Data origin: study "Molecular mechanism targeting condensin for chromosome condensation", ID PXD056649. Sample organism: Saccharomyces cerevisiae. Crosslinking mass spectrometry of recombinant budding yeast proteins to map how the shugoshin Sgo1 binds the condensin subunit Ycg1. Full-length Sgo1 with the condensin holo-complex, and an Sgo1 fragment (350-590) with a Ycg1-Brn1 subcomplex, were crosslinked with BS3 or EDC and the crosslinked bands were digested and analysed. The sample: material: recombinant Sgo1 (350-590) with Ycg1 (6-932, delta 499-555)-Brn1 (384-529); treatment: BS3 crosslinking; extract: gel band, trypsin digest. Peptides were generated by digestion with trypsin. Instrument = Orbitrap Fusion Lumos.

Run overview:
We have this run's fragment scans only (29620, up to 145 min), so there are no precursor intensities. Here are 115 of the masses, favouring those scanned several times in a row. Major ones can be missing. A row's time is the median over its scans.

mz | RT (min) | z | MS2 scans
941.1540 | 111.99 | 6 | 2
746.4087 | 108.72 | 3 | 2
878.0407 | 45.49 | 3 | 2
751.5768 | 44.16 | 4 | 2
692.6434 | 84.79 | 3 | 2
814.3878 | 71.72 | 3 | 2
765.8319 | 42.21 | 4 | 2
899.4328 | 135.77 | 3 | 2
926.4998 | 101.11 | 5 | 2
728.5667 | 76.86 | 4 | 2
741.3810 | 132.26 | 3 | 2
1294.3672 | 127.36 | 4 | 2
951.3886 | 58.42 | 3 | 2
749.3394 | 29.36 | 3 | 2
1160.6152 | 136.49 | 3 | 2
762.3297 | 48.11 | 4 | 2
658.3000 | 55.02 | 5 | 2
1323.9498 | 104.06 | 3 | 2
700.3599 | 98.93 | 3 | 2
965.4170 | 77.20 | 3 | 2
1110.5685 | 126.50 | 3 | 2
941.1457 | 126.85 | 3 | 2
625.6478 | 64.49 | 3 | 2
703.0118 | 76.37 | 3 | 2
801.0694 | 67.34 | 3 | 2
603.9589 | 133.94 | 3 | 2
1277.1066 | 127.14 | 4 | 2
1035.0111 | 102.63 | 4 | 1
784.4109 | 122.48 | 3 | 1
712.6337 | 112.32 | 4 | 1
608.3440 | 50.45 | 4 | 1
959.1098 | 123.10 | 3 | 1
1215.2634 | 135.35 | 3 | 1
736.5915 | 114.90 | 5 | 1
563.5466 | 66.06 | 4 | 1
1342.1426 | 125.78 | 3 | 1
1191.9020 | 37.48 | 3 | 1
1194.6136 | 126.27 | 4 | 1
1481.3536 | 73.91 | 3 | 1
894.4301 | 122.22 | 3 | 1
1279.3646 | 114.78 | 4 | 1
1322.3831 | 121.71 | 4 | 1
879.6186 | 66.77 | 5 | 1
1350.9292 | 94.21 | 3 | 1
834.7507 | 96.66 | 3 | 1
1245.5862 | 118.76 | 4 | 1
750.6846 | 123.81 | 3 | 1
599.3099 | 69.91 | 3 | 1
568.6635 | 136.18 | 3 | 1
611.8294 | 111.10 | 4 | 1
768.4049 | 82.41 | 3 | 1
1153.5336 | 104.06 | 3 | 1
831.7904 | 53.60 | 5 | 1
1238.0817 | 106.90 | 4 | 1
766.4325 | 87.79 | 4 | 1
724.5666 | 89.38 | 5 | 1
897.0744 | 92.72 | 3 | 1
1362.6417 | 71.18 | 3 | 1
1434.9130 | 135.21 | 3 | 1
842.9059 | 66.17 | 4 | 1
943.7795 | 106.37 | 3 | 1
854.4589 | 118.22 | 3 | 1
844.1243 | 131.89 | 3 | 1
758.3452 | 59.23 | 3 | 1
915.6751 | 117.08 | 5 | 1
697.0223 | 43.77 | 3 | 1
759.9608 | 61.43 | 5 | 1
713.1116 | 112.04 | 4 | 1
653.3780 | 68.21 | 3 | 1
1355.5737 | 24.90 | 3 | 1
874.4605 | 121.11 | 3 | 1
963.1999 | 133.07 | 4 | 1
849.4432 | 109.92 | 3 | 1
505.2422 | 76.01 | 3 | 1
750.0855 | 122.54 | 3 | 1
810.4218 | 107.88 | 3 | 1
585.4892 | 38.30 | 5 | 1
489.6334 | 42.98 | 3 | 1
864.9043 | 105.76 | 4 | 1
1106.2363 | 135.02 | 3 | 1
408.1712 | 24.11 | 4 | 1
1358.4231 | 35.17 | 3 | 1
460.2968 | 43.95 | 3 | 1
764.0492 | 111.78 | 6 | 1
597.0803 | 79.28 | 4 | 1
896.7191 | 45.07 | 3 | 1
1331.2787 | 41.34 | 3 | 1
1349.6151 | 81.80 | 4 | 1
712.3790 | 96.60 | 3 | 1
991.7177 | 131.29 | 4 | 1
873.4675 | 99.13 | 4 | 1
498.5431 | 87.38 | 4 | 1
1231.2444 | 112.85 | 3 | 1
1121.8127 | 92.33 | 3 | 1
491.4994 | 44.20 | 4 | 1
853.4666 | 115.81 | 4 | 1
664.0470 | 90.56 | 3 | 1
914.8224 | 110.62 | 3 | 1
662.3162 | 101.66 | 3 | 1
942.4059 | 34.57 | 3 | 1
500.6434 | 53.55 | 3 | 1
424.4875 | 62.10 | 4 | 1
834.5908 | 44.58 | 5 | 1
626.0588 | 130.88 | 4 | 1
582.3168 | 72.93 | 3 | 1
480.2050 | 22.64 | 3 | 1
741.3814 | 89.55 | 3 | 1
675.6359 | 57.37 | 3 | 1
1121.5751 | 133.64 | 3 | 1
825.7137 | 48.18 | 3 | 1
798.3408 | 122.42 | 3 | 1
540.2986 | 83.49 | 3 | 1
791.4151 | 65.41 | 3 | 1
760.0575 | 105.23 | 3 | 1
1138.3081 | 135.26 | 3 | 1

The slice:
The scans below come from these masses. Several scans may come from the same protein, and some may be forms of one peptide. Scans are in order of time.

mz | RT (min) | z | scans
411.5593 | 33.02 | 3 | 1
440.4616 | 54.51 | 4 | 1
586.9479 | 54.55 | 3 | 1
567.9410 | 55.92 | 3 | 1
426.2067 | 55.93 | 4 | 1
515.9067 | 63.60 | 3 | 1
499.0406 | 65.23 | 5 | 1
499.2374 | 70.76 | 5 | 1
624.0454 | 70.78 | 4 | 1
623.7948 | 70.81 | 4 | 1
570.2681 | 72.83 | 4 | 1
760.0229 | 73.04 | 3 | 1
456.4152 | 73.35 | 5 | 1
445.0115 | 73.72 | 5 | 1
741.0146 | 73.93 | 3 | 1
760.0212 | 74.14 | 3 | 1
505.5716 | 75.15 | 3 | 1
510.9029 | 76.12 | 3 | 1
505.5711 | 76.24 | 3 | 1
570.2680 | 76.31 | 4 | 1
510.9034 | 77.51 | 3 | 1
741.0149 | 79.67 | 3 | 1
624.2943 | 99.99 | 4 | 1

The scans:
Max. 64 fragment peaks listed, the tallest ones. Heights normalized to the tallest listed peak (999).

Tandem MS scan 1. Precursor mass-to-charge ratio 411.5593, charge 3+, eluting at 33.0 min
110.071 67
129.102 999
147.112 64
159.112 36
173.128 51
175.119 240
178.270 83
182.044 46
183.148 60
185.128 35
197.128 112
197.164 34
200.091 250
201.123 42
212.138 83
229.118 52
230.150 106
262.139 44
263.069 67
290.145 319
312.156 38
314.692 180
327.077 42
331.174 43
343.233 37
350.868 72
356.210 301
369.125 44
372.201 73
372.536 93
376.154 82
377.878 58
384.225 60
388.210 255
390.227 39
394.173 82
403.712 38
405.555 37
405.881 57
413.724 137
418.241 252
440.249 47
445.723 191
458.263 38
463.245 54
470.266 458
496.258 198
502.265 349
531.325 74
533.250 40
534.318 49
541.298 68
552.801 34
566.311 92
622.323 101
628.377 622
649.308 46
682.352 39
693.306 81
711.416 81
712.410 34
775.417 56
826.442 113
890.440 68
Best hit: TKIDM(ox)PIKN(deam)R
ID confidence: firm
What each peak is: 175.119 [y1+] | 201.123 [internal ID-CO] | 212.138 [b2-H2O+] | 229.118 [internal ID] | 230.150 [b2+] | 263.069 [internal DM(ox)] | 290.145 [y2+] | 314.692 [y5++] | 343.233 [b3+] | 356.210 [y6-CH4SO++] | 376.154 [internal IDM(ox)] | 377.878 [y9+++] | 388.210 [y6++] | 390.227 [p-CH4SO+++] | 405.555 [p-H2O+++] | 405.881 [p-NH3+++] | 413.724 [y7-CH4SO++] | 418.241 [y3+] | 440.249 [b4-H2O+] | 445.723 [y7++] | 458.263 [b4+] | 470.266 [y8-CH4SO++] | 502.265 [y8++] | 531.325 [y4+] | 541.298 [b5-CH4SO+] | 566.311 [y9++] | 628.377 [y5+] | 711.416 [y6-CH4SO+] | 775.417 [y6+] | 826.442 [y7-CH4SO+] | 890.440 [y7+]

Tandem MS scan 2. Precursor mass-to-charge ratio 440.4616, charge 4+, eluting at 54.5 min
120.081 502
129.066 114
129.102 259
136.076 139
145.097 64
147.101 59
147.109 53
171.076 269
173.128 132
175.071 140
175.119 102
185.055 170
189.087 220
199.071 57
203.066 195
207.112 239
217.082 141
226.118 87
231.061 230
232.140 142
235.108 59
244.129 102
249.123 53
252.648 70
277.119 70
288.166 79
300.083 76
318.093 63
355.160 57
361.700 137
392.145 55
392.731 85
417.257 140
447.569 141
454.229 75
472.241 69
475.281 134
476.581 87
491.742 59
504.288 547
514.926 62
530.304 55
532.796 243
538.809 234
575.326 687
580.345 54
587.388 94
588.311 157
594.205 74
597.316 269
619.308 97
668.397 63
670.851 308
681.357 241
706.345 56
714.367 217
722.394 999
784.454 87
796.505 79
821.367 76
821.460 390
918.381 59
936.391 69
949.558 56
Best hit: TDDSFEDKVFASK(cam)GR
ID confidence: good
What each peak is: 120.081 [imm(F)] | 175.071 [internal DS-CO] | 175.119 [y1+] | 185.055 [internal DS-H2O] | 189.087 [a2+] | 199.071 [b2-H2O+] | 203.066 [internal DS] | 207.112 [internal SF-CO] | 217.082 [b2+] | 231.061 [internal DD] | 232.140 [y2+] | 235.108 [internal SF] | 244.129 [internal DK] | 249.123 [internal FE-CO] | 252.648 [y4++] | 277.119 [internal FE] | 288.166 [y5++] | 300.083 [internal DDS-H2O] | 318.093 [internal DDS] | 361.700 [y6++] | 392.145 [internal FED] | 417.257 [y3+] | 447.569 [y11+++] | 472.241 [internal EDKV] | 475.281 [y8++] | 476.581 [y12+++] | 504.288 [y4+] | 514.926 [y13+++] | 532.796 [y9++] | 575.326 [y5+] | 588.311 [y10-H2O++] | 597.316 [y10++] | 670.851 [y11++] | 714.367 [y12++] | 722.394 [y6+] | 821.460 [y7+] | 949.558 [y8+]

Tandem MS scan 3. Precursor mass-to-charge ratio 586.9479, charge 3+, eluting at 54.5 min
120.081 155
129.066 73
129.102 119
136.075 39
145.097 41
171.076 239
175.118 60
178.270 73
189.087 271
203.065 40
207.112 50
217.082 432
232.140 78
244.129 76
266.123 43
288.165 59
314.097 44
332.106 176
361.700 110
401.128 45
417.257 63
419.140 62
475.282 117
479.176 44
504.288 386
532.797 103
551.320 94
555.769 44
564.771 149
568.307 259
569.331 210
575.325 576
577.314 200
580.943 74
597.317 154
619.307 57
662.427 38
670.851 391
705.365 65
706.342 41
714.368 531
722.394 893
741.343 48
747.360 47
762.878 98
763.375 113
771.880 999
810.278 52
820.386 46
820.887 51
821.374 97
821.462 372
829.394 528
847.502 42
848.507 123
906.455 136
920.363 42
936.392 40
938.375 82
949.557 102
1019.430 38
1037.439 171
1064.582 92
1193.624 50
The same neutral mass as scan 2, at another charge and at about the same time. Recurring here: scan 2's y6++, y7+, y8+, y8++, y9++, y10++, y11++ and y12++.
Best hit: TDDSFEDKVFASK(cam)GR
ID confidence: good
What each peak is: 120.081 [imm(F)] | 175.118 [y1+] | 189.087 [a2+] | 203.065 [internal DS] | 217.082 [b2+] | 232.140 [y2+] | 244.129 [internal DK] | 288.165 [y5++] | 314.097 [b3-H2O+] | 332.106 [b3+] | 361.700 [y6++] | 401.128 [b4-H2O+] | 417.257 [y3+] | 419.140 [b4+] | 475.282 [y8++] | 479.176 [internal DSFE] | 504.288 [y4+] | 532.797 [y9++] | 575.325 [y5+] | 580.943 [p-H2O+++] | 597.317 [y10++] | 670.851 [y11++] | 705.365 [y6-NH3+] | 714.368 [y12++] | 722.394 [y6+] | 762.878 [y13-H2O++] | 763.375 [y13-H2O++ isotope] | 771.880 [y13++] | 810.278 [b7+] | 820.386 [y14-H2O++] | 820.887 [y14-NH3++] | 821.462 [y7+] | 829.394 [y14++] | 920.363 [b8-H2O+] | 938.375 [b8+] | 949.557 [y8+] | 1019.430 [b9-H2O+] | 1037.439 [b9+] | 1064.582 [y9+] | 1193.624 [y10+]

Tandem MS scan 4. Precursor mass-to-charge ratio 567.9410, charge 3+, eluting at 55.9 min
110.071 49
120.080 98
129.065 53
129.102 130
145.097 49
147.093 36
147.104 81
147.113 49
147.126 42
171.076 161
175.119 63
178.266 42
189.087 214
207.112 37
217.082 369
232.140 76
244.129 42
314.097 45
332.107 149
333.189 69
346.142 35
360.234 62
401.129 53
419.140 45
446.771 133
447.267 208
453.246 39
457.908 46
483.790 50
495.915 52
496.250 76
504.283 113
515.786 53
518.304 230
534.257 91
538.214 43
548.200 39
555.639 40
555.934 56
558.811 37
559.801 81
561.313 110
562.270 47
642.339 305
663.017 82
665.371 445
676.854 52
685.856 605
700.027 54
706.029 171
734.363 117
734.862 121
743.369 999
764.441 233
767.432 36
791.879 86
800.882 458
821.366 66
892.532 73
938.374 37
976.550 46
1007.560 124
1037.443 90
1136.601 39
Compared with scan 2, this peptide measures about 57.02 Da lighter. Shared peaks include that scan's b2+, y1+ and y2+. Moved by the same mass, divided by the ion's charge: that scan's y3+ to 360.234, y4+ to 447.267, y5+ to 518.304, y6+ to 665.371, y6++ to 333.189.
Best hit: TDDSFEDKVFASKGR
ID confidence: firm
What each peak is: 120.080 [imm(F)] | 175.119 [y1+] | 189.087 [a2+] | 217.082 [b2+] | 232.140 [y2+] | 244.129 [internal DK] | 314.097 [b3-H2O+] | 332.107 [b3+] | 333.189 [y6++] | 360.234 [y3+] | 401.129 [b4-H2O+] | 419.140 [b4+] | 446.771 [y8++] | 447.267 [y4+] | 495.915 [y13+++] | 496.250 [y13+++ isotope] | 504.283 [y9++] | 518.304 [y5+] | 534.257 [y14+++] | 548.200 [b5-H2O+] | 559.801 [y10-H2O++] | 562.270 [p-NH3+++] | 642.339 [y11++] | 665.371 [y6+] | 676.854 [y12-H2O++] | 685.856 [y12++] | 734.363 [y13-H2O++] | 734.862 [y13-NH3++] | 743.369 [y13++] | 764.441 [y7+] | 791.879 [y14-H2O++] | 800.882 [y14++] | 892.532 [y8+] | 938.374 [b8+] | 1007.560 [y9+] | 1037.443 [b9+] | 1136.601 [y10+]

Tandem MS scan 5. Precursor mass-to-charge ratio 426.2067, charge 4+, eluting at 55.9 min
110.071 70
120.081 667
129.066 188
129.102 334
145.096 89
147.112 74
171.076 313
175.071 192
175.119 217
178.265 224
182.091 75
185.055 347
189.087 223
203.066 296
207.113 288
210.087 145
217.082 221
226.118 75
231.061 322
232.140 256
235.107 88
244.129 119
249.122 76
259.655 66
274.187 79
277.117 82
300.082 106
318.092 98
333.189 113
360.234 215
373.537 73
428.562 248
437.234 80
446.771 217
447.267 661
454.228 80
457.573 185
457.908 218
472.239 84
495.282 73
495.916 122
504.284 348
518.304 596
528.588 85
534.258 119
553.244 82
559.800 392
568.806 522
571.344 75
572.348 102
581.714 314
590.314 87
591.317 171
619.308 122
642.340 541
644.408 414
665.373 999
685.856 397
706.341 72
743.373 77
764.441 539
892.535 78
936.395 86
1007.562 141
The same neutral mass as scan 4, in a different charge state and at about the same time. Shared peaks include that scan's y8++, y9+, y9++, y11++, y12++, y13++, y13+++ and y14+++.
Best hit: TDDSFEDKVFASKGR
ID confidence: firm
What each peak is: 120.081 [imm(F)] | 175.071 [internal DS-CO] | 175.119 [y1+] | 185.055 [internal DS-H2O] | 189.087 [a2+] | 203.066 [internal DS] | 207.113 [internal SF-CO] | 217.082 [b2+] | 231.061 [internal DD] | 232.140 [y2+] | 235.107 [internal SF] | 244.129 [internal DK] | 249.122 [internal FE-CO] | 259.655 [y5++] | 277.117 [internal FE] | 300.082 [internal DDS-H2O] | 318.092 [internal DDS] | 333.189 [y6++] | 360.234 [y3+] | 428.562 [y11+++] | 446.771 [y8++] | 447.267 [y4+] | 457.573 [y12+++] | 457.908 [y12+++ isotope] | 472.239 [internal EDKV] | 495.282 [y9-H2O++] | 495.916 [y13+++] | 504.284 [y9++] | 518.304 [y5+] | 534.258 [y14+++] | 559.800 [y10-H2O++] | 568.806 [y10++] | 642.340 [y11++] | 665.373 [y6+] | 685.856 [y12++] | 743.373 [y13++] | 764.441 [y7+] | 892.535 [y8+] | 1007.562 [y9+]

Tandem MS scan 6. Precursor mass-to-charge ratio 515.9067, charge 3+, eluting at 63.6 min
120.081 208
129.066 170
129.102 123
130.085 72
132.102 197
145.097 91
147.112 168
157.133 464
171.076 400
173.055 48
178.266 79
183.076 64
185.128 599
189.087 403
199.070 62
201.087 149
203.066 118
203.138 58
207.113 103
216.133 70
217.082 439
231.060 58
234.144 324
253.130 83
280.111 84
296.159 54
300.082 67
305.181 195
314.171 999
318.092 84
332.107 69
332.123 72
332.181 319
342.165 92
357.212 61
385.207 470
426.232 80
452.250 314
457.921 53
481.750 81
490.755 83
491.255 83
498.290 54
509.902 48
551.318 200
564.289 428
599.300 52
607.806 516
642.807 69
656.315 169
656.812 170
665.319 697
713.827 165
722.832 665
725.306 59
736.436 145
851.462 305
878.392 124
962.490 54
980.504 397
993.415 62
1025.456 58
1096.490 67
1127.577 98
Against scan 2, this peptide measures about 213.12 Da lighter. Shared peaks include that scan's b2+. Shifted by that mass, divided by the ion's charge: scan 2's y8+ to 736.436 (y6+ here), y9++ to 426.232 (y7++ here), y10++ to 490.755 (y8++ here), y11++ to 564.289 (y9++ here), y12++ to 607.806 (y10++ here).
Best hit: TDDSFEDK(cam)VFASK
ID confidence: good
What each peak is: 120.081 [imm(F)] | 129.102 [y1-H2O+] | 130.085 [y1-NH3+] | 147.112 [y1+] | 189.087 [a2+] | 199.070 [b2-H2O+] | 203.066 [internal DS] | 216.133 [y2-H2O+] | 217.082 [b2+] | 231.060 [internal DD] | 234.144 [y2+] | 300.082 [internal DDS-H2O] | 305.181 [y3+] | 318.092 [internal DDS] | 332.107 [b3+] | 426.232 [y7++] | 452.250 [y4+] | 481.750 [y8-H2O++] | 490.755 [y8++] | 491.255 [y8++ isotope] | 509.902 [p-H2O+++] | 551.318 [y5+] | 564.289 [y9++] | 607.806 [y10++] | 656.315 [y11-H2O++] | 656.812 [y11-H2O++ isotope] | 665.319 [y11++] | 713.827 [y12-H2O++] | 722.832 [y12++] | 736.436 [y6+] | 851.462 [y7+] | 962.490 [y8-H2O+] | 980.504 [y8+] | 1127.577 [y9+]

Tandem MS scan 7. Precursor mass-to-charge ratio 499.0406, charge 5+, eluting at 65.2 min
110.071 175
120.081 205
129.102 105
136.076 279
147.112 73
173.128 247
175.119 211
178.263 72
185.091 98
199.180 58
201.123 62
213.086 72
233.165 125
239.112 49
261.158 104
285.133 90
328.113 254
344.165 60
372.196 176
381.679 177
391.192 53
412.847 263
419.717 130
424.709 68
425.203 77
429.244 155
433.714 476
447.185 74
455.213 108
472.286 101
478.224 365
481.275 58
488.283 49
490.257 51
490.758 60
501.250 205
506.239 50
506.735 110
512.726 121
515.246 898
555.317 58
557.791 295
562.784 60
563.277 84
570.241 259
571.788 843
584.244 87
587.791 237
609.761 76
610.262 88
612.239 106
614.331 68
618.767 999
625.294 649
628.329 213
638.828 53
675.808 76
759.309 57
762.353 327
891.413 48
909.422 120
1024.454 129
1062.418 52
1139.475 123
Best hit: NRKNDTHYLLPDDFHFSTDR
ID confidence: firm
What each peak is: 110.071 [imm(H)] | 120.081 [imm(F)] | 136.076 [imm(Y)] | 175.119 [y1+] | 185.091 [internal PD-CO] | 213.086 [internal PD] | 239.112 [internal TH] | 285.133 [internal FH] | 328.113 [internal PDD] | 381.679 [y6++] | 391.192 [y3+] | 412.847 [y10+++] | 424.709 [b7-H2O++] | 425.203 [b7-NH3++] | 433.714 [b7++] | 455.213 [y7++] | 478.224 [y4+] | 506.239 [b8-H2O++] | 506.735 [b8-NH3++] | 512.726 [y8++] | 515.246 [b8++] | 562.784 [b9-H2O++] | 563.277 [b9-NH3++] | 570.241 [y9++] | 571.788 [b9++] | 609.761 [y10-H2O++] | 610.262 [y10-H2O++ isotope] | 612.239 [internal PDDFH] | 618.767 [y10++] | 625.294 [y5+] | 628.329 [b10++] | 759.309 [internal PDDFHF] | 762.353 [y6+] | 891.413 [y7-H2O+] | 909.422 [y7+] | 1024.454 [y8+] | 1139.475 [y9+]

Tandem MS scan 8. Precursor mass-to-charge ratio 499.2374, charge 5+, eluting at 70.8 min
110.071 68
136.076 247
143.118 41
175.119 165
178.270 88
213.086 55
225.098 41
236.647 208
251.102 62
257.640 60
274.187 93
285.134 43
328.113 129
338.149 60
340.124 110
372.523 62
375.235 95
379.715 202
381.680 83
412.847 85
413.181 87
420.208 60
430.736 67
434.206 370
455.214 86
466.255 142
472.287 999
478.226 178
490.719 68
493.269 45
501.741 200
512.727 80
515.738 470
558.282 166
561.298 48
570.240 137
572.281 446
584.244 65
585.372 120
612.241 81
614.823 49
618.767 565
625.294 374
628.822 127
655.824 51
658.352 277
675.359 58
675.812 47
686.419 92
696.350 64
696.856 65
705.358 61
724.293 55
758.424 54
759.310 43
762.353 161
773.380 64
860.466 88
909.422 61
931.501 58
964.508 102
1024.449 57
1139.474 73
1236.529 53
Against scan 7, this peptide measures about 0.98 Da heavier. Shared peaks include scan 7's y7+, y7++, y8+, y8++, y9+, y9++, y10++ and y10+++. Moved by the same mass, divided by the ion's charge: that scan's b7++ to 434.206, b8++ to 515.738, b9++ to 572.281, b10++ to 628.822.
Best hit: NRKN(deam)DTHYLLPDDFHFSTDR
ID confidence: tentative
Competing matches: N(deam)RKNDTHYLLPDDFHFSTDR [tentative]
Positional isomers that this scan does not fully resolve.
What each peak is (top candidate): 110.071 [imm(H)] | 136.076 [imm(Y)] | 175.119 [y1+] | 213.086 [internal PD] | 257.640 [b4++] | 285.134 [internal FH] | 328.113 [internal PDD] | 381.680 [y6++] | 412.847 [y10+++] | 413.181 [y10+++ isotope] | 434.206 [b7++] | 455.214 [y7++] | 478.226 [y4+] | 512.727 [y8++] | 515.738 [b8++] | 570.240 [y9++] | 572.281 [b9++] | 612.241 [internal PDDFH] | 618.767 [y10++] | 625.294 [y5+] | 628.822 [b10++] | 759.310 [internal PDDFHF] | 762.353 [y6+] | 909.422 [y7+] | 1024.449 [y8+] | 1139.474 [y9+] | 1236.529 [y10+]

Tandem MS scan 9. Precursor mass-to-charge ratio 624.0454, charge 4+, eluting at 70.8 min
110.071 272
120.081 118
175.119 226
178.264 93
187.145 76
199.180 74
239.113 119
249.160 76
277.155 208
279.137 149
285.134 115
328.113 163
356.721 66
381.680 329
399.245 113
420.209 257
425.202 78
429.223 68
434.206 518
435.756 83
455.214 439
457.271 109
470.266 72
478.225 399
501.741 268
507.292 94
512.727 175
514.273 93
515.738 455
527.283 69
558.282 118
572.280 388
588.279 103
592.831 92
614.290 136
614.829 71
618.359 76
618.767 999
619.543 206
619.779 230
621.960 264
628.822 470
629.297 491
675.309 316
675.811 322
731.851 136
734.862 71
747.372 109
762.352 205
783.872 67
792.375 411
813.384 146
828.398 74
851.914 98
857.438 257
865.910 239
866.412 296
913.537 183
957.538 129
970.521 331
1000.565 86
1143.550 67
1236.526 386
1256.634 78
Best hit: NRKN(deam)DTHYLLPDDFHFSTDR at M+1
ID confidence: good
What each peak is: 110.071 [imm(H)] | 120.081 [imm(F)] | 175.119 [y1+] | 239.113 [internal TH] | 249.160 [internal YL-CO] | 277.155 [internal YL] | 285.134 [internal FH] | 328.113 [internal PDD] | 381.680 [y6++] | 399.245 [b3+] | 425.202 [b7-H2O++] | 434.206 [b7++] | 455.214 [y7++] | 478.225 [y4+] | 512.727 [y8++] | 514.273 [b4+] | 515.738 [b8++] | 572.280 [b9++] | 588.279 [y14+++] | 618.767 [y10++] | 619.543 [p-NH3++++] | 621.960 [y15+++] | 628.822 [b10++] | 629.297 [b5+] | 675.309 [y11++] | 675.811 [y11++ isotope] | 731.851 [y12++] | 734.862 [b12++] | 762.352 [y6+] | 792.375 [b13++] | 813.384 [y13++] | 865.910 [b14++] | 866.412 [b14++ isotope] | 1143.550 [b9+] | 1236.526 [y10+] | 1256.634 [b10+]

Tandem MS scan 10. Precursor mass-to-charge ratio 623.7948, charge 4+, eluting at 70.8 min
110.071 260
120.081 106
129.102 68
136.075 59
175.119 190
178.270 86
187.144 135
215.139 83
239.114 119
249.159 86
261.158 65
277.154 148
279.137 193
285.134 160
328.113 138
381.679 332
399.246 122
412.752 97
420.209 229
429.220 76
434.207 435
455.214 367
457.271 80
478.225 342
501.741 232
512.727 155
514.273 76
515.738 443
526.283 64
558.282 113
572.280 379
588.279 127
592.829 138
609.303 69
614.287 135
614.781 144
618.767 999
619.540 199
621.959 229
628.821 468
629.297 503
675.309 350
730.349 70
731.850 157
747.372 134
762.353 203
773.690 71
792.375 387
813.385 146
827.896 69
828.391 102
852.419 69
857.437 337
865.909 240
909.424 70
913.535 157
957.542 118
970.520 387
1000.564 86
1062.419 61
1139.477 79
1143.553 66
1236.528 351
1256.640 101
Against scan 7, this peptide measures about 0.98 Da heavier. Recurring here: that scan's y4+, y6+, y6++, y7+, y7++, y8++, y9+ and y10++. Moved by the same mass, divided by the ion's charge: scan 7's b7++ to 434.207, b8++ to 515.738, b9++ to 572.280, b10++ to 628.821.
Best hit: NRKN(deam)DTHYLLPDDFHFSTDR
ID confidence: good
What each peak is: 110.071 [imm(H)] | 120.081 [imm(F)] | 136.075 [imm(Y)] | 175.119 [y1+] | 239.114 [internal TH] | 249.159 [internal YL-CO] | 277.154 [internal YL] | 285.134 [internal FH] | 328.113 [internal PDD] | 381.679 [y6++] | 399.246 [b3+] | 434.207 [b7++] | 455.214 [y7++] | 478.225 [y4+] | 512.727 [y8++] | 514.273 [b4+] | 515.738 [b8++] | 572.280 [b9++] | 588.279 [y14+++] | 618.767 [y10++] | 619.540 [p-NH3++++] | 621.959 [y15+++] | 628.821 [b10++] | 629.297 [b5+] | 675.309 [y11++] | 730.349 [b6+] | 731.850 [y12++] | 762.353 [y6+] | 792.375 [b13++] | 813.385 [y13++] | 865.909 [b14++] | 909.424 [y7+] | 1139.477 [y9+] | 1143.553 [b9+] | 1236.528 [y10+] | 1256.640 [b10+]

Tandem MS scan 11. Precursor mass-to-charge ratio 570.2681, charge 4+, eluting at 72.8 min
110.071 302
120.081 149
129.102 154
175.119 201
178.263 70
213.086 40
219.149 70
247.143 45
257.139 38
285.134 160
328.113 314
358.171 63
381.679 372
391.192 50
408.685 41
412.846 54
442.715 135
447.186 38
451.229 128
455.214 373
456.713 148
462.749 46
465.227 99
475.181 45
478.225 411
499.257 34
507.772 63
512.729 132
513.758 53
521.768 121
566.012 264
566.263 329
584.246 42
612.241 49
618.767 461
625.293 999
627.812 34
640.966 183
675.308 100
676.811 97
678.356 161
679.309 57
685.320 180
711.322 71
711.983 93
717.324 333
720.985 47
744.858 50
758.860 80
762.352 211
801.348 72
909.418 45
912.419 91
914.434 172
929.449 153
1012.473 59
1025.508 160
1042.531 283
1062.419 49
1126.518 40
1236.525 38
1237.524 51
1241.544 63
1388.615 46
Relative to scan 7, this peptide measures about 213.12 Da lighter. Shared peaks include scan 7's y5+, y6+, y6++, y7+, y7++, y8++, y10++ and y10+++. Moved by the same mass, divided by the ion's charge: that scan's b8++ to 408.685 (b6++ here), b9++ to 465.227 (b7++ here), b10++ to 521.768 (b8++ here).
Best hit: KNDTH(cam)YLLPDDFHFSTDR
ID confidence: fair
What each peak is: 110.071 [imm(H)] | 120.081 [imm(F)] | 175.119 [y1+] | 213.086 [internal PD] | 257.139 [internal FH-CO] | 285.134 [internal FH] | 328.113 [internal PDD] | 358.171 [b3+] | 381.679 [y6++] | 391.192 [y3+] | 408.685 [b6++] | 412.846 [y10+++] | 455.214 [y7++] | 456.713 [b7-NH3++] | 465.227 [b7++] | 475.181 [internal PDDF] | 478.225 [y4+] | 512.729 [y8++] | 521.768 [b8++] | 566.012 [p-NH3++++] | 566.263 [p-NH3++++ isotope] | 612.241 [internal PDDFH] | 618.767 [y10++] | 625.293 [y5+] | 627.812 [b10++] | 640.966 [y15+++] | 675.308 [y11++] | 676.811 [b11-NH3++] | 679.309 [y16+++] | 685.320 [b11++] | 717.324 [y17+++] | 758.860 [b12++] | 762.352 [y6+] | 909.418 [y7+] | 912.419 [b7-NH3+] | 929.449 [b7+] | 1025.508 [b8-NH3+] | 1042.531 [b8+] | 1236.525 [y10+] | 1237.524 [y10+ isotope]

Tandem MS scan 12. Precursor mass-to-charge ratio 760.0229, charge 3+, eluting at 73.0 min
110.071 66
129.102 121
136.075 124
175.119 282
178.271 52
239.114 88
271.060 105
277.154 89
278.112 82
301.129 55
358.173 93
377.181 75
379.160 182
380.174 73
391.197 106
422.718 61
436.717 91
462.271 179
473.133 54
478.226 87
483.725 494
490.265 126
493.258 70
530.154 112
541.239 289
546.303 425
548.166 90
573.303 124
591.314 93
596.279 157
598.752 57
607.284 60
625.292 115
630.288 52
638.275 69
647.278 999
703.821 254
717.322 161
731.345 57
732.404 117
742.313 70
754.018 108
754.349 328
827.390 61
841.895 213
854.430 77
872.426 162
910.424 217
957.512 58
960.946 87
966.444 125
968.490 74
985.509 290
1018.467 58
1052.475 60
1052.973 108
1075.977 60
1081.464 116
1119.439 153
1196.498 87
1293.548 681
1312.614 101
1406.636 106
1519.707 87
Compared with scan 7, the neutral mass is about 213.12 Da lighter. The peaks in common include scan 7's y1+, y3+, y4+ and y5+.
Best hit: KNDTHYLLPDDFH(cam)FSTDR
ID confidence: fair
What each peak is: 110.071 [imm(H)] | 136.075 [imm(Y)] | 175.119 [y1+] | 239.114 [internal TH] | 277.154 [internal YL] | 301.129 [internal HY] | 358.173 [b3+] | 380.174 [b6++] | 391.197 [y3+] | 436.717 [b7++] | 478.226 [y4+] | 483.725 [y7++] | 493.258 [b8++] | 541.239 [y8++] | 596.279 [b5+] | 598.752 [y9++] | 607.284 [y5-H2O+] | 625.292 [y5+] | 638.275 [y10-H2O++] | 647.278 [y10++] | 703.821 [y11++] | 717.322 [y17+++] | 742.313 [b6-NH3+] | 754.018 [p-H2O+++] | 754.349 [p-NH3+++] | 827.390 [b13++] | 841.895 [y13++] | 872.426 [b7+] | 910.424 [y14++] | 957.512 [a8+] | 960.946 [y15++] | 966.444 [y7+] | 968.490 [b8-NH3+] | 985.509 [b8+] | 1018.467 [y16++] | 1052.475 [b17++] | 1052.973 [b17++ isotope] | 1081.464 [y8+] | 1196.498 [y9+] | 1293.548 [y10+] | 1312.614 [b11+] | 1406.636 [y11+] | 1519.707 [y12+]

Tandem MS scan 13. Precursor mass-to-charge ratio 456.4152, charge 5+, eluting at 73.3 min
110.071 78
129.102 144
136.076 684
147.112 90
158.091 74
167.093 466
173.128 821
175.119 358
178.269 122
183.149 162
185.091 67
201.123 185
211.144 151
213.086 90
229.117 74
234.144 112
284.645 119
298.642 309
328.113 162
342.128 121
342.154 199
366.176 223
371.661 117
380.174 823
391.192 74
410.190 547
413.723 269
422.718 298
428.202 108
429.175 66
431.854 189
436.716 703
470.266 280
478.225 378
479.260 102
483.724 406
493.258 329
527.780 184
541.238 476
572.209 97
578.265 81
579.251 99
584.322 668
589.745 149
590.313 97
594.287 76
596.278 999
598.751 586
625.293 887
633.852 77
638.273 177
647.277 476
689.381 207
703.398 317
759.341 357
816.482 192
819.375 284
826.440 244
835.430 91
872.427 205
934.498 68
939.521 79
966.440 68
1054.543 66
Relative to scan 7, the neutral mass is about 213.13 Da lighter. The peaks in common include scan 7's y1+, y3+, y4+ and y5+.
Best hit: KNDTHYLLPDDFH(cam)FSTDR
ID confidence: good
What each peak is: 110.071 [imm(H)] | 136.076 [imm(Y)] | 158.091 [y1-NH3+] | 175.119 [y1+] | 183.149 [internal LP-CO] | 185.091 [internal PD-CO] | 211.144 [internal LP] | 213.086 [internal PD] | 298.642 [b5++] | 328.113 [internal PDD] | 342.154 [internal FH(cam)] | 371.661 [b6-NH3++] | 380.174 [b6++] | 391.192 [y3+] | 410.190 [y6++] | 428.202 [b7-NH3++] | 431.854 [y10+++] | 436.716 [b7++] | 478.225 [y4+] | 483.724 [y7++] | 493.258 [b8++] | 541.238 [y8++] | 572.209 [internal DDFH(cam)] | 578.265 [b5-H2O+] | 579.251 [b5-NH3+] | 589.745 [y9-H2O++] | 596.278 [b5+] | 598.751 [y9++] | 625.293 [y5+] | 638.273 [y10-H2O++] | 647.277 [y10++] | 759.341 [b6+] | 819.375 [y6+] | 872.427 [b7+] | 966.440 [y7+]

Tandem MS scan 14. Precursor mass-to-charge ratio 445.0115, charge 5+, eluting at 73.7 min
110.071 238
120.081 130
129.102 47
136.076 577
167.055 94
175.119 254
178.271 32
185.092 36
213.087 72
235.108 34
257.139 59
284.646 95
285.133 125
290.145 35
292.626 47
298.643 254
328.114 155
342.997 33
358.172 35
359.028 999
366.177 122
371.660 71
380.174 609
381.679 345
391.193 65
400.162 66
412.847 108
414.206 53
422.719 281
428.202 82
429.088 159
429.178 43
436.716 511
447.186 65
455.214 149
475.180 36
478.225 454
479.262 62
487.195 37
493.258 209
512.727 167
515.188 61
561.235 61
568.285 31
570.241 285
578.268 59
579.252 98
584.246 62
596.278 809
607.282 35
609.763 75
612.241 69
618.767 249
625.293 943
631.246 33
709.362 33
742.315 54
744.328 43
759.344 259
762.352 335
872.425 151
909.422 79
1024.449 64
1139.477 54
Against scan 13, the neutral mass is about 57.02 Da lighter. The peaks in common include that scan's b6++, b7+, b7++, b8++, y1+, y3+, y4+ and y5+. Shifted by that mass, divided by the ion's charge: that scan's y6+ to 762.352, y6++ to 381.679, y7+ to 909.422, y7++ to 455.214, y8++ to 512.727.
Best hit: KNDTHYLLPDDFHFSTDR
ID confidence: firm
What each peak is: 110.071 [imm(H)] | 120.081 [imm(F)] | 136.076 [imm(Y)] | 175.119 [y1+] | 185.092 [internal PD-CO] | 213.087 [internal PD] | 235.108 [internal FS] | 257.139 [internal FH-CO] | 285.133 [internal FH] | 290.145 [y2+] | 298.643 [b5++] | 328.114 [internal PDD] | 358.172 [b3+] | 371.660 [b6-NH3++] | 380.174 [b6++] | 381.679 [y6++] | 391.193 [y3+] | 400.162 [internal DFH] | 412.847 [y10+++] | 428.202 [b7-NH3++] | 436.716 [b7++] | 455.214 [y7++] | 475.180 [internal PDDF] | 478.225 [y4+] | 493.258 [b8++] | 512.727 [y8++] | 515.188 [internal DDFH] | 561.235 [y9-H2O++] | 568.285 [a5+] | 570.241 [y9++] | 578.268 [b5-H2O+] | 579.252 [b5-NH3+] | 596.278 [b5+] | 607.282 [y5-H2O+] | 609.763 [y10-H2O++] | 612.241 [internal PDDFH] | 618.767 [y10++] | 625.293 [y5+] | 742.315 [b6-NH3+] | 759.344 [b6+] | 762.352 [y6+] | 872.425 [b7+] | 909.422 [y7+] | 1024.449 [y8+] | 1139.477 [y9+]

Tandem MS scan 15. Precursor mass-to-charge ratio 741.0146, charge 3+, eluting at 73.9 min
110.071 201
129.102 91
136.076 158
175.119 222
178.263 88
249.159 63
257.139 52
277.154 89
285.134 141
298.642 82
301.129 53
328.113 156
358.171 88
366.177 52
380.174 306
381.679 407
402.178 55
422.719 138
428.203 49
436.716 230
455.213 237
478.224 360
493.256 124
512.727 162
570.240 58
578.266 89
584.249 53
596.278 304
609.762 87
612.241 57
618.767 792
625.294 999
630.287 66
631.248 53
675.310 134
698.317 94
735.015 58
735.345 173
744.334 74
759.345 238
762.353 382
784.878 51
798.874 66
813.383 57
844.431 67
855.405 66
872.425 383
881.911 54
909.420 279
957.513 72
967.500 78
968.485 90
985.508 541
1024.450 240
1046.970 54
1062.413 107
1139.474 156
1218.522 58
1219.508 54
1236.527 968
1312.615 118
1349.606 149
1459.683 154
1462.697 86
Same neutral mass as scan 14, in a different charge state and at about the same time. Recurring here: that scan's y6++, y7+, y7++, y8+, y8++, y9+, y9++ and y10++.
Best hit: KNDTHYLLPDDFHFSTDR
ID confidence: firm
What each peak is: 110.071 [imm(H)] | 136.076 [imm(Y)] | 175.119 [y1+] | 249.159 [internal YL-CO] | 257.139 [internal FH-CO] | 277.154 [internal YL] | 285.134 [internal FH] | 298.642 [b5++] | 301.129 [internal HY] | 328.113 [internal PDD] | 358.171 [b3+] | 380.174 [b6++] | 381.679 [y6++] | 402.178 [internal THY] | 428.203 [b7-NH3++] | 436.716 [b7++] | 455.213 [y7++] | 478.224 [y4+] | 493.256 [b8++] | 512.727 [y8++] | 570.240 [y9++] | 578.266 [b5-H2O+] | 596.278 [b5+] | 609.762 [y10-H2O++] | 612.241 [internal PDDFH] | 618.767 [y10++] | 625.294 [y5+] | 675.310 [y11++] | 698.317 [y17+++] | 735.015 [p-H2O+++] | 735.345 [p-NH3+++] | 744.334 [y6-H2O+] | 759.345 [b6+] | 762.353 [y6+] | 798.874 [b13++] | 813.383 [y13++] | 844.431 [a7+] | 855.405 [b7-NH3+] | 872.425 [b7+] | 881.911 [y14++] | 909.420 [y7+] | 957.513 [a8+] | 967.500 [b8-H2O+] | 968.485 [b8-NH3+] | 985.508 [b8+] | 1024.450 [y8+] | 1046.970 [y17++] | 1139.474 [y9+] | 1218.522 [y10-H2O+] | 1219.508 [y10-NH3+] | 1236.527 [y10+] | 1312.615 [b11+] | 1349.606 [y11+] | 1459.683 [b12+] | 1462.697 [y12+]

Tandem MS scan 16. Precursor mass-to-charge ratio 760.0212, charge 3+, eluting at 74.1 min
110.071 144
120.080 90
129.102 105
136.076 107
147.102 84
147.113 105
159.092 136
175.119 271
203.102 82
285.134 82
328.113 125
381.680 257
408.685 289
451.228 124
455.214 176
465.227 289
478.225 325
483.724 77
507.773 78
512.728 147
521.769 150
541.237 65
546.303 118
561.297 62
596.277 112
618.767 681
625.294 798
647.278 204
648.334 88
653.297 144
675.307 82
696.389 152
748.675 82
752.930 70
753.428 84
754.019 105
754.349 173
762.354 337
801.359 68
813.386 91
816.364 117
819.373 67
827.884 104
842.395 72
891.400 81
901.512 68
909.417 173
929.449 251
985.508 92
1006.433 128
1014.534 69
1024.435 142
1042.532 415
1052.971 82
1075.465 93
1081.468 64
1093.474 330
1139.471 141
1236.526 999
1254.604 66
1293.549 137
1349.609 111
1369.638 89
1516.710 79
The same neutral mass as scan 13, at another charge. A modification may sit on another residue here, which would move the fragments between the two sites. Shared peaks include scan 13's y1+, y4+ and y5+.
Best hit: KNDTH(cam)YLLPDDFHFSTDR
ID confidence: tentative
Competing matches: KND(cam)THYLLPDDFHFSTDR [speculative]
Positional isomers that this scan does not fully resolve.
What each peak is (top candidate): 110.071 [imm(H)] | 120.080 [imm(F)] | 136.076 [imm(Y)] | 175.119 [y1+] | 285.134 [internal FH] | 328.113 [internal PDD] | 381.680 [y6++] | 408.685 [b6++] | 455.214 [y7++] | 465.227 [b7++] | 478.225 [y4+] | 512.728 [y8++] | 521.769 [b8++] | 618.767 [y10++] | 625.294 [y5+] | 653.297 [b5+] | 675.307 [y11++] | 754.019 [p-H2O+++] | 754.349 [p-NH3+++] | 762.354 [y6+] | 813.386 [y13++] | 816.364 [b6+] | 909.417 [y7+] | 929.449 [b7+] | 1006.433 [y8-H2O+] | 1014.534 [a8+] | 1042.532 [b8+] | 1139.471 [y9+] | 1236.526 [y10+] | 1254.604 [b10+] | 1349.609 [y11+] | 1369.638 [b11+] | 1516.710 [b12+]

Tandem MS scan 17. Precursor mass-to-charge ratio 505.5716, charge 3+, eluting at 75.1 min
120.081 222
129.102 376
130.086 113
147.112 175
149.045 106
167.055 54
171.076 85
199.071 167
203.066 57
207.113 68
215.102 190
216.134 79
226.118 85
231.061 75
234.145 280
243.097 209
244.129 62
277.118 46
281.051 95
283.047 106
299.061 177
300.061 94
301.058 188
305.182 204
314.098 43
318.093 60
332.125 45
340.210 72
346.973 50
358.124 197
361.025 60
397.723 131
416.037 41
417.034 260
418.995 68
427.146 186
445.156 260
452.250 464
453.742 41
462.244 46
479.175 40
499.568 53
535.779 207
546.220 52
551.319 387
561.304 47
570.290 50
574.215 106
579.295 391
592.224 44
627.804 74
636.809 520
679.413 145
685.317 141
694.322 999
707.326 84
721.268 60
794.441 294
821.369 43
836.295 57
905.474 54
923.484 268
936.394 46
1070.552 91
Compared with scan 6, this peptide measures about 31.01 Da lighter. The peaks in common include scan 6's y1+, y2+, y3+, y4+ and y5+.
Best hit: (+26)-TDDSFEDKVFASK
ID confidence: good
What each peak is: 120.081 [imm(F)] | 129.102 [y1-H2O+] | 130.086 [y1-NH3+] | 147.112 [y1+] | 203.066 [internal DS] | 215.102 [a2+] | 216.134 [y2-H2O+] | 231.061 [internal DD] | 234.145 [y2+] | 243.097 [b2+] | 244.129 [internal DK] | 277.118 [internal FE] | 305.182 [y3+] | 318.093 [internal DDS] | 340.210 [y6++] | 358.124 [b3+] | 397.723 [y7++] | 427.146 [b4-H2O+] | 445.156 [b4+] | 452.250 [y4+] | 462.244 [y8++] | 479.175 [internal DSFE] | 499.568 [p-H2O+++] | 535.779 [y9++] | 551.319 [y5+] | 570.290 [y10-H2O++] | 574.215 [b5-H2O+] | 579.295 [y10++] | 592.224 [b5+] | 627.804 [y11-H2O++] | 636.809 [y11++] | 679.413 [y6+] | 685.317 [y12-H2O++] | 694.322 [y12++] | 721.268 [b6+] | 794.441 [y7+] | 836.295 [b7+] | 905.474 [y8-H2O+] | 923.484 [y8+] | 1070.552 [y9+]

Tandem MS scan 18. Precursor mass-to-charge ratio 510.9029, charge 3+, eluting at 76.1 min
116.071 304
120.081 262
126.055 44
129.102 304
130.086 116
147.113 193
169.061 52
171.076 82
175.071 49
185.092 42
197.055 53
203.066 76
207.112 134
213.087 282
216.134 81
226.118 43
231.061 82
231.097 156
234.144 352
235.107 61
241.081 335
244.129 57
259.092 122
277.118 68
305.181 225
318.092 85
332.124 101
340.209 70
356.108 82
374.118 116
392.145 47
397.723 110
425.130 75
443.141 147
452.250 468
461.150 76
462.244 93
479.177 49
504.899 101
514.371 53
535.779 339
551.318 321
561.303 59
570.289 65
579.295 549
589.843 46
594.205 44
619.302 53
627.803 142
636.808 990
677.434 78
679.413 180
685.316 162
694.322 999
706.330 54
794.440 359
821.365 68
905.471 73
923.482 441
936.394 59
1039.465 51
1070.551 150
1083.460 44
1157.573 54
Against scan 6, this peptide measures about 15.01 Da lighter. Recurring here: that scan's y1+, y2+, y3+, y4+ and y5+.
Best hit: (ac)-TDDSFEDKVFASK
ID confidence: fair
What each peak is: 116.071 [a1+] | 120.081 [imm(F)] | 129.102 [y1-H2O+] | 130.086 [y1-NH3+] | 147.113 [y1+] | 175.071 [internal DS-CO] | 203.066 [internal DS] | 207.112 [internal SF-CO] | 216.134 [y2-H2O+] | 231.061 [internal DD] | 231.097 [a2+] | 234.144 [y2+] | 235.107 [internal SF] | 241.081 [b2-H2O+] | 244.129 [internal DK] | 259.092 [b2+] | 277.118 [internal FE] | 305.181 [y3+] | 318.092 [internal DDS] | 340.209 [y6++] | 356.108 [b3-H2O+] | 374.118 [b3+] | 392.145 [internal FED] | 397.723 [y7++] | 443.141 [b4-H2O+] | 452.250 [y4+] | 461.150 [b4+] | 462.244 [y8++] | 479.177 [internal DSFE] | 504.899 [p-H2O+++] | 535.779 [y9++] | 551.318 [y5+] | 570.289 [y10-H2O++] | 579.295 [y10++] | 627.803 [y11-H2O++] | 636.808 [y11++] | 679.413 [y6+] | 685.316 [y12-H2O++] | 694.322 [y12++] | 794.440 [y7+] | 905.471 [y8-H2O+] | 923.482 [y8+] | 1070.551 [y9+] | 1157.573 [y10+]

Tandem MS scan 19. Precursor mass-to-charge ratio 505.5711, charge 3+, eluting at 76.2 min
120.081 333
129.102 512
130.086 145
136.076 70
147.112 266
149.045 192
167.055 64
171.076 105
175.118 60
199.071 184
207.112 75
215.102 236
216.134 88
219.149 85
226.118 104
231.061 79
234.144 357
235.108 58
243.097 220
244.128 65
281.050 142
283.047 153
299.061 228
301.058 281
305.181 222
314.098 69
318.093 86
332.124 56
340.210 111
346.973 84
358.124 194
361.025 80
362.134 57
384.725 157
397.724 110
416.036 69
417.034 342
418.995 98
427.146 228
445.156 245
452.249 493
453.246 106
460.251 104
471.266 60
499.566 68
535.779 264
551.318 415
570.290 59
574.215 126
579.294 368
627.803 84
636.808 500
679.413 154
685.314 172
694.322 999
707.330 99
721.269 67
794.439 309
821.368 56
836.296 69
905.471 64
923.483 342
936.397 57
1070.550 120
The same precursor as scan 17. Recurring here: scan 17's y7+, y7++, y8+, y9+, y9++, y10++, y11++ and y12++.
Best hit: (+26)-TDDSFEDKVFASK
ID confidence: good
What each peak is: 120.081 [imm(F)] | 129.102 [y1-H2O+] | 130.086 [y1-NH3+] | 147.112 [y1+] | 207.112 [internal SF-CO] | 215.102 [a2+] | 216.134 [y2-H2O+] | 231.061 [internal DD] | 234.144 [y2+] | 235.108 [internal SF] | 243.097 [b2+] | 244.128 [internal DK] | 305.181 [y3+] | 318.093 [internal DDS] | 340.210 [y6++] | 358.124 [b3+] | 397.724 [y7++] | 427.146 [b4-H2O+] | 445.156 [b4+] | 452.249 [y4+] | 499.566 [p-H2O+++] | 535.779 [y9++] | 551.318 [y5+] | 570.290 [y10-H2O++] | 574.215 [b5-H2O+] | 579.294 [y10++] | 627.803 [y11-H2O++] | 636.808 [y11++] | 679.413 [y6+] | 685.314 [y12-H2O++] | 694.322 [y12++] | 721.269 [b6+] | 794.439 [y7+] | 836.296 [b7+] | 905.471 [y8-H2O+] | 923.483 [y8+] | 1070.550 [y9+]

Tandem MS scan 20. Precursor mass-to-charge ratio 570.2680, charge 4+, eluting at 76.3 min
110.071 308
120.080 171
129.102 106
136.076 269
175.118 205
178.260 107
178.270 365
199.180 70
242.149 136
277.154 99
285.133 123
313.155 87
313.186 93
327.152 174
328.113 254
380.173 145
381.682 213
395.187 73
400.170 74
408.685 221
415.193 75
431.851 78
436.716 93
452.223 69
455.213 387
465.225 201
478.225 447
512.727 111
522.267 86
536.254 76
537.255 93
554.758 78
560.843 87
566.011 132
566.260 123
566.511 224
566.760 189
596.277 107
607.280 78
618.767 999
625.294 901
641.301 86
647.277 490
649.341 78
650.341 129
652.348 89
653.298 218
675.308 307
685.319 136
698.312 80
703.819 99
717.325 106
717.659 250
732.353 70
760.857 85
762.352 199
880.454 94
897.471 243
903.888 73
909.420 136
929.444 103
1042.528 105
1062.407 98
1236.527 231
Best hit: KND(cam)THYLLPDDFHFSTDR
ID confidence: speculative
Competing matches: K(cam)NDTHYLLPDDFHFSTDR [speculative]; KNDTH(cam)YLLPDDFHFSTDR [speculative]
Positional isomers that this scan does not fully resolve.
What each peak is (top candidate): 110.071 [imm(H)] | 120.080 [imm(F)] | 136.076 [imm(Y)] | 175.118 [y1+] | 277.154 [internal YL] | 285.133 [internal FH] | 327.152 [b5++] | 328.113 [internal PDD] | 381.682 [y6++] | 400.170 [b6-NH3++] | 408.685 [b6++] | 415.193 [b3+] | 455.213 [y7++] | 465.225 [b7++] | 478.225 [y4+] | 512.727 [y8++] | 566.011 [p-NH3++++] | 566.260 [p-NH3++++ isotope] | 566.511 [p-NH3++++ 2nd isotope] | 566.760 [p-NH3++++ 3rd isotope] | 607.280 [y5-H2O+] | 618.767 [y10++] | 625.294 [y5+] | 653.298 [b5+] | 675.308 [y11++] | 685.319 [b11++] | 717.325 [y17+++] | 717.659 [y17+++ isotope] | 762.352 [y6+] | 909.420 [y7+] | 929.444 [b7+] | 1042.528 [b8+] | 1236.527 [y10+]

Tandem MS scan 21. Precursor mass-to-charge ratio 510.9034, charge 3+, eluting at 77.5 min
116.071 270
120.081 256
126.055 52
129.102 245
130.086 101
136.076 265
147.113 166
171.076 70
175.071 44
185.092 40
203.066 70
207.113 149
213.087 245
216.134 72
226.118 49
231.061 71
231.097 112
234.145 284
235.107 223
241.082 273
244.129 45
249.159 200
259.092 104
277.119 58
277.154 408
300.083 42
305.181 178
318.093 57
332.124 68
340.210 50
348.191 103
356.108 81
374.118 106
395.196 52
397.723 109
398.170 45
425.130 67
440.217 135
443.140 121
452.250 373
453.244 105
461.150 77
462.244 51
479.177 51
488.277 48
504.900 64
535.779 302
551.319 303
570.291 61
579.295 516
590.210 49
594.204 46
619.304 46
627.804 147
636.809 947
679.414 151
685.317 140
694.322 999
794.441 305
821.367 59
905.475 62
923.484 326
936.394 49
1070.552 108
Against scan 6, the neutral mass is about 15.01 Da lighter. The peaks in common include that scan's y1+, y2+, y3+, y4+ and y5+.
Best hit: (ac)-TDDSFEDKVFASK
ID confidence: good
What each peak is: 116.071 [a1+] | 120.081 [imm(F)] | 129.102 [y1-H2O+] | 130.086 [y1-NH3+] | 147.113 [y1+] | 175.071 [internal DS-CO] | 203.066 [internal DS] | 207.113 [internal SF-CO] | 216.134 [y2-H2O+] | 231.061 [internal DD] | 231.097 [a2+] | 234.145 [y2+] | 235.107 [internal SF] | 241.082 [b2-H2O+] | 244.129 [internal DK] | 259.092 [b2+] | 277.119 [internal FE] | 300.083 [internal DDS-H2O] | 305.181 [y3+] | 318.093 [internal DDS] | 340.210 [y6++] | 356.108 [b3-H2O+] | 374.118 [b3+] | 397.723 [y7++] | 443.140 [b4-H2O+] | 452.250 [y4+] | 453.244 [y8-H2O++] | 461.150 [b4+] | 462.244 [y8++] | 479.177 [internal DSFE] | 504.900 [p-H2O+++] | 535.779 [y9++] | 551.319 [y5+] | 570.291 [y10-H2O++] | 579.295 [y10++] | 590.210 [b5-H2O+] | 627.804 [y11-H2O++] | 636.809 [y11++] | 679.414 [y6+] | 685.317 [y12-H2O++] | 694.322 [y12++] | 794.441 [y7+] | 905.475 [y8-H2O+] | 923.484 [y8+] | 1070.552 [y9+]

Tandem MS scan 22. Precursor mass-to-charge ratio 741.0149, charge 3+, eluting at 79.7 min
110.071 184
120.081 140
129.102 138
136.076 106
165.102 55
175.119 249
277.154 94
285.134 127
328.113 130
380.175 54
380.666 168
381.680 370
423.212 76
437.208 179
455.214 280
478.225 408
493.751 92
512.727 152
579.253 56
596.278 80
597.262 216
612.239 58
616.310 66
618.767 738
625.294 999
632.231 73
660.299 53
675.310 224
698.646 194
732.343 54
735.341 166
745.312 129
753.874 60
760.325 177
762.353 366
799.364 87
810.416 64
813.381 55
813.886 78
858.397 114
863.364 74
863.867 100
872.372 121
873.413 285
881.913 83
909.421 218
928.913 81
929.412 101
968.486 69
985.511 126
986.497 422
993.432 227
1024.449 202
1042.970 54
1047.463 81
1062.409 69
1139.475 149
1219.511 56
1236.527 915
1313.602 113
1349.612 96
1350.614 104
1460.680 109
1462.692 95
Same precursor as scan 15, but 6 min later. Shared peaks include that scan's y9+, y10+, y10++, y11+, y11++, y12+, y13++ and y14++.
Best hit: KNDTHYLLPDDFHFSTDR
ID confidence: firm
What each peak is: 110.071 [imm(H)] | 120.081 [imm(F)] | 136.076 [imm(Y)] | 175.119 [y1+] | 277.154 [internal YL] | 285.134 [internal FH] | 328.113 [internal PDD] | 380.175 [b6++] | 381.680 [y6++] | 455.214 [y7++] | 478.225 [y4+] | 512.727 [y8++] | 579.253 [b5-NH3+] | 596.278 [b5+] | 612.239 [internal PDDFH] | 618.767 [y10++] | 625.294 [y5+] | 660.299 [y16+++] | 675.310 [y11++] | 735.341 [p-NH3+++] | 762.353 [y6+] | 813.381 [y13++] | 813.886 [y13++ isotope] | 881.913 [y14++] | 909.421 [y7+] | 968.486 [b8-NH3+] | 985.511 [b8+] | 1024.449 [y8+] | 1139.475 [y9+] | 1219.511 [y10-NH3+] | 1236.527 [y10+] | 1349.612 [y11+] | 1350.614 [y11+ isotope] | 1462.692 [y12+]

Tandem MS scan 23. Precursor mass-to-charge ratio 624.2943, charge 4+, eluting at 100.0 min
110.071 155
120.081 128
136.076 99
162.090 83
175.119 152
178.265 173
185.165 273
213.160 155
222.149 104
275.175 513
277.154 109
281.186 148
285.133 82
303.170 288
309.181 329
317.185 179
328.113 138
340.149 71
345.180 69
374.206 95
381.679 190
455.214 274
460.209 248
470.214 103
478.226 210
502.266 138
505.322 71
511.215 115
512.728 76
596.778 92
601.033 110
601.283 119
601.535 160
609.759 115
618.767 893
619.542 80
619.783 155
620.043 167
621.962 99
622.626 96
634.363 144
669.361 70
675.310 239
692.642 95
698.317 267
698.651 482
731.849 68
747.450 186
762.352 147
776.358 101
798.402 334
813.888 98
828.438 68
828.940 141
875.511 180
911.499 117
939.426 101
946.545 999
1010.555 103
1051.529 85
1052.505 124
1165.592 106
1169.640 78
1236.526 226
Best hit: N(deam)RKNDTHYLLPDDFHFSTDR at M+2
ID confidence: tentative
Competing matches: NRKN(deam)DTHYLLPDDFHFSTDR at M+2 [speculative]
What each peak is (top candidate): 110.071 [imm(H)] | 120.081 [imm(F)] | 136.076 [imm(Y)] | 175.119 [y1+] | 328.113 [internal PDD] | 381.679 [y6++] | 455.214 [y7++] | 478.226 [y4+] | 512.728 [y8++] | 609.759 [y10-H2O++] | 618.767 [y10++] | 619.542 [p-NH3++++] | 621.962 [y15+++] | 675.310 [y11++] | 698.317 [y17+++] | 698.651 [y17+++ isotope] | 731.849 [y12++] | 762.352 [y6+] | 1236.526 [y10+]

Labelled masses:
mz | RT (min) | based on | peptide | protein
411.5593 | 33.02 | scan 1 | TKIDM(ox)PIKN(deam)R | BRN1
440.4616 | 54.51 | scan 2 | TDDSFEDKVFASK(cam)GR | BRN1
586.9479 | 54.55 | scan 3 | TDDSFEDKVFASK(cam)GR | BRN1
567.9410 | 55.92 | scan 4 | TDDSFEDKVFASKGR | BRN1
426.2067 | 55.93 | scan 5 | TDDSFEDKVFASKGR | BRN1
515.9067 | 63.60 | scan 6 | TDDSFEDK(cam)VFASK | BRN1
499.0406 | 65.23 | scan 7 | NRKNDTHYLLPDDFHFSTDR | BRN1
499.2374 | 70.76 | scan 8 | NRKN(deam)DTHYLLPDDFHFSTDR (site uncertain) | BRN1
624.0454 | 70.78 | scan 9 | NRKN(deam)DTHYLLPDDFHFSTDR at M+1 | BRN1
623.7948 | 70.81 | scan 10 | NRKN(deam)DTHYLLPDDFHFSTDR | BRN1
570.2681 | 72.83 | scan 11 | KNDTH(cam)YLLPDDFHFSTDR (uncertain) | BRN1, if the peptide is right
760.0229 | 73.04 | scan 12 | KNDTHYLLPDDFH(cam)FSTDR (uncertain) | BRN1, if the peptide is right
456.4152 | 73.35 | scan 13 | KNDTHYLLPDDFH(cam)FSTDR | BRN1
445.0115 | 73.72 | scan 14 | KNDTHYLLPDDFHFSTDR | BRN1
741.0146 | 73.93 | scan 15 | KNDTHYLLPDDFHFSTDR | BRN1
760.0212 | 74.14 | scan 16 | KNDTH(cam)YLLPDDFHFSTDR (uncertain) | BRN1, if the peptide is right
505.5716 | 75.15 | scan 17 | (+26)-TDDSFEDKVFASK | BRN1
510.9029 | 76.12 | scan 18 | (ac)-TDDSFEDKVFASK (uncertain) | BRN1, if the peptide is right
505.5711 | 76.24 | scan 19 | (+26)-TDDSFEDKVFASK | BRN1
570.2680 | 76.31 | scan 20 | KND(cam)THYLLPDDFHFSTDR (only a guess) | BRN1, if the peptide is right
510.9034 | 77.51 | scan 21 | (ac)-TDDSFEDKVFASK | BRN1
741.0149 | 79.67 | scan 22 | KNDTHYLLPDDFHFSTDR | BRN1
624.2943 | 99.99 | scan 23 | N(deam)RKNDTHYLLPDDFHFSTDR at M+2 (uncertain) | BRN1

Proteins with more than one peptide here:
- Scans 1, 2, 3, 4, 5, 6, 7, 8, 9, 10, 13, 14, 15, 17, 19, 21, 22 and 23: 5 peptides of Condensin complex subunit 2 (BRN1, P38170). These scans cover residues 466-508 of its 754 residues. Scans 11, 12, 16, 18 and 20 may belong here too.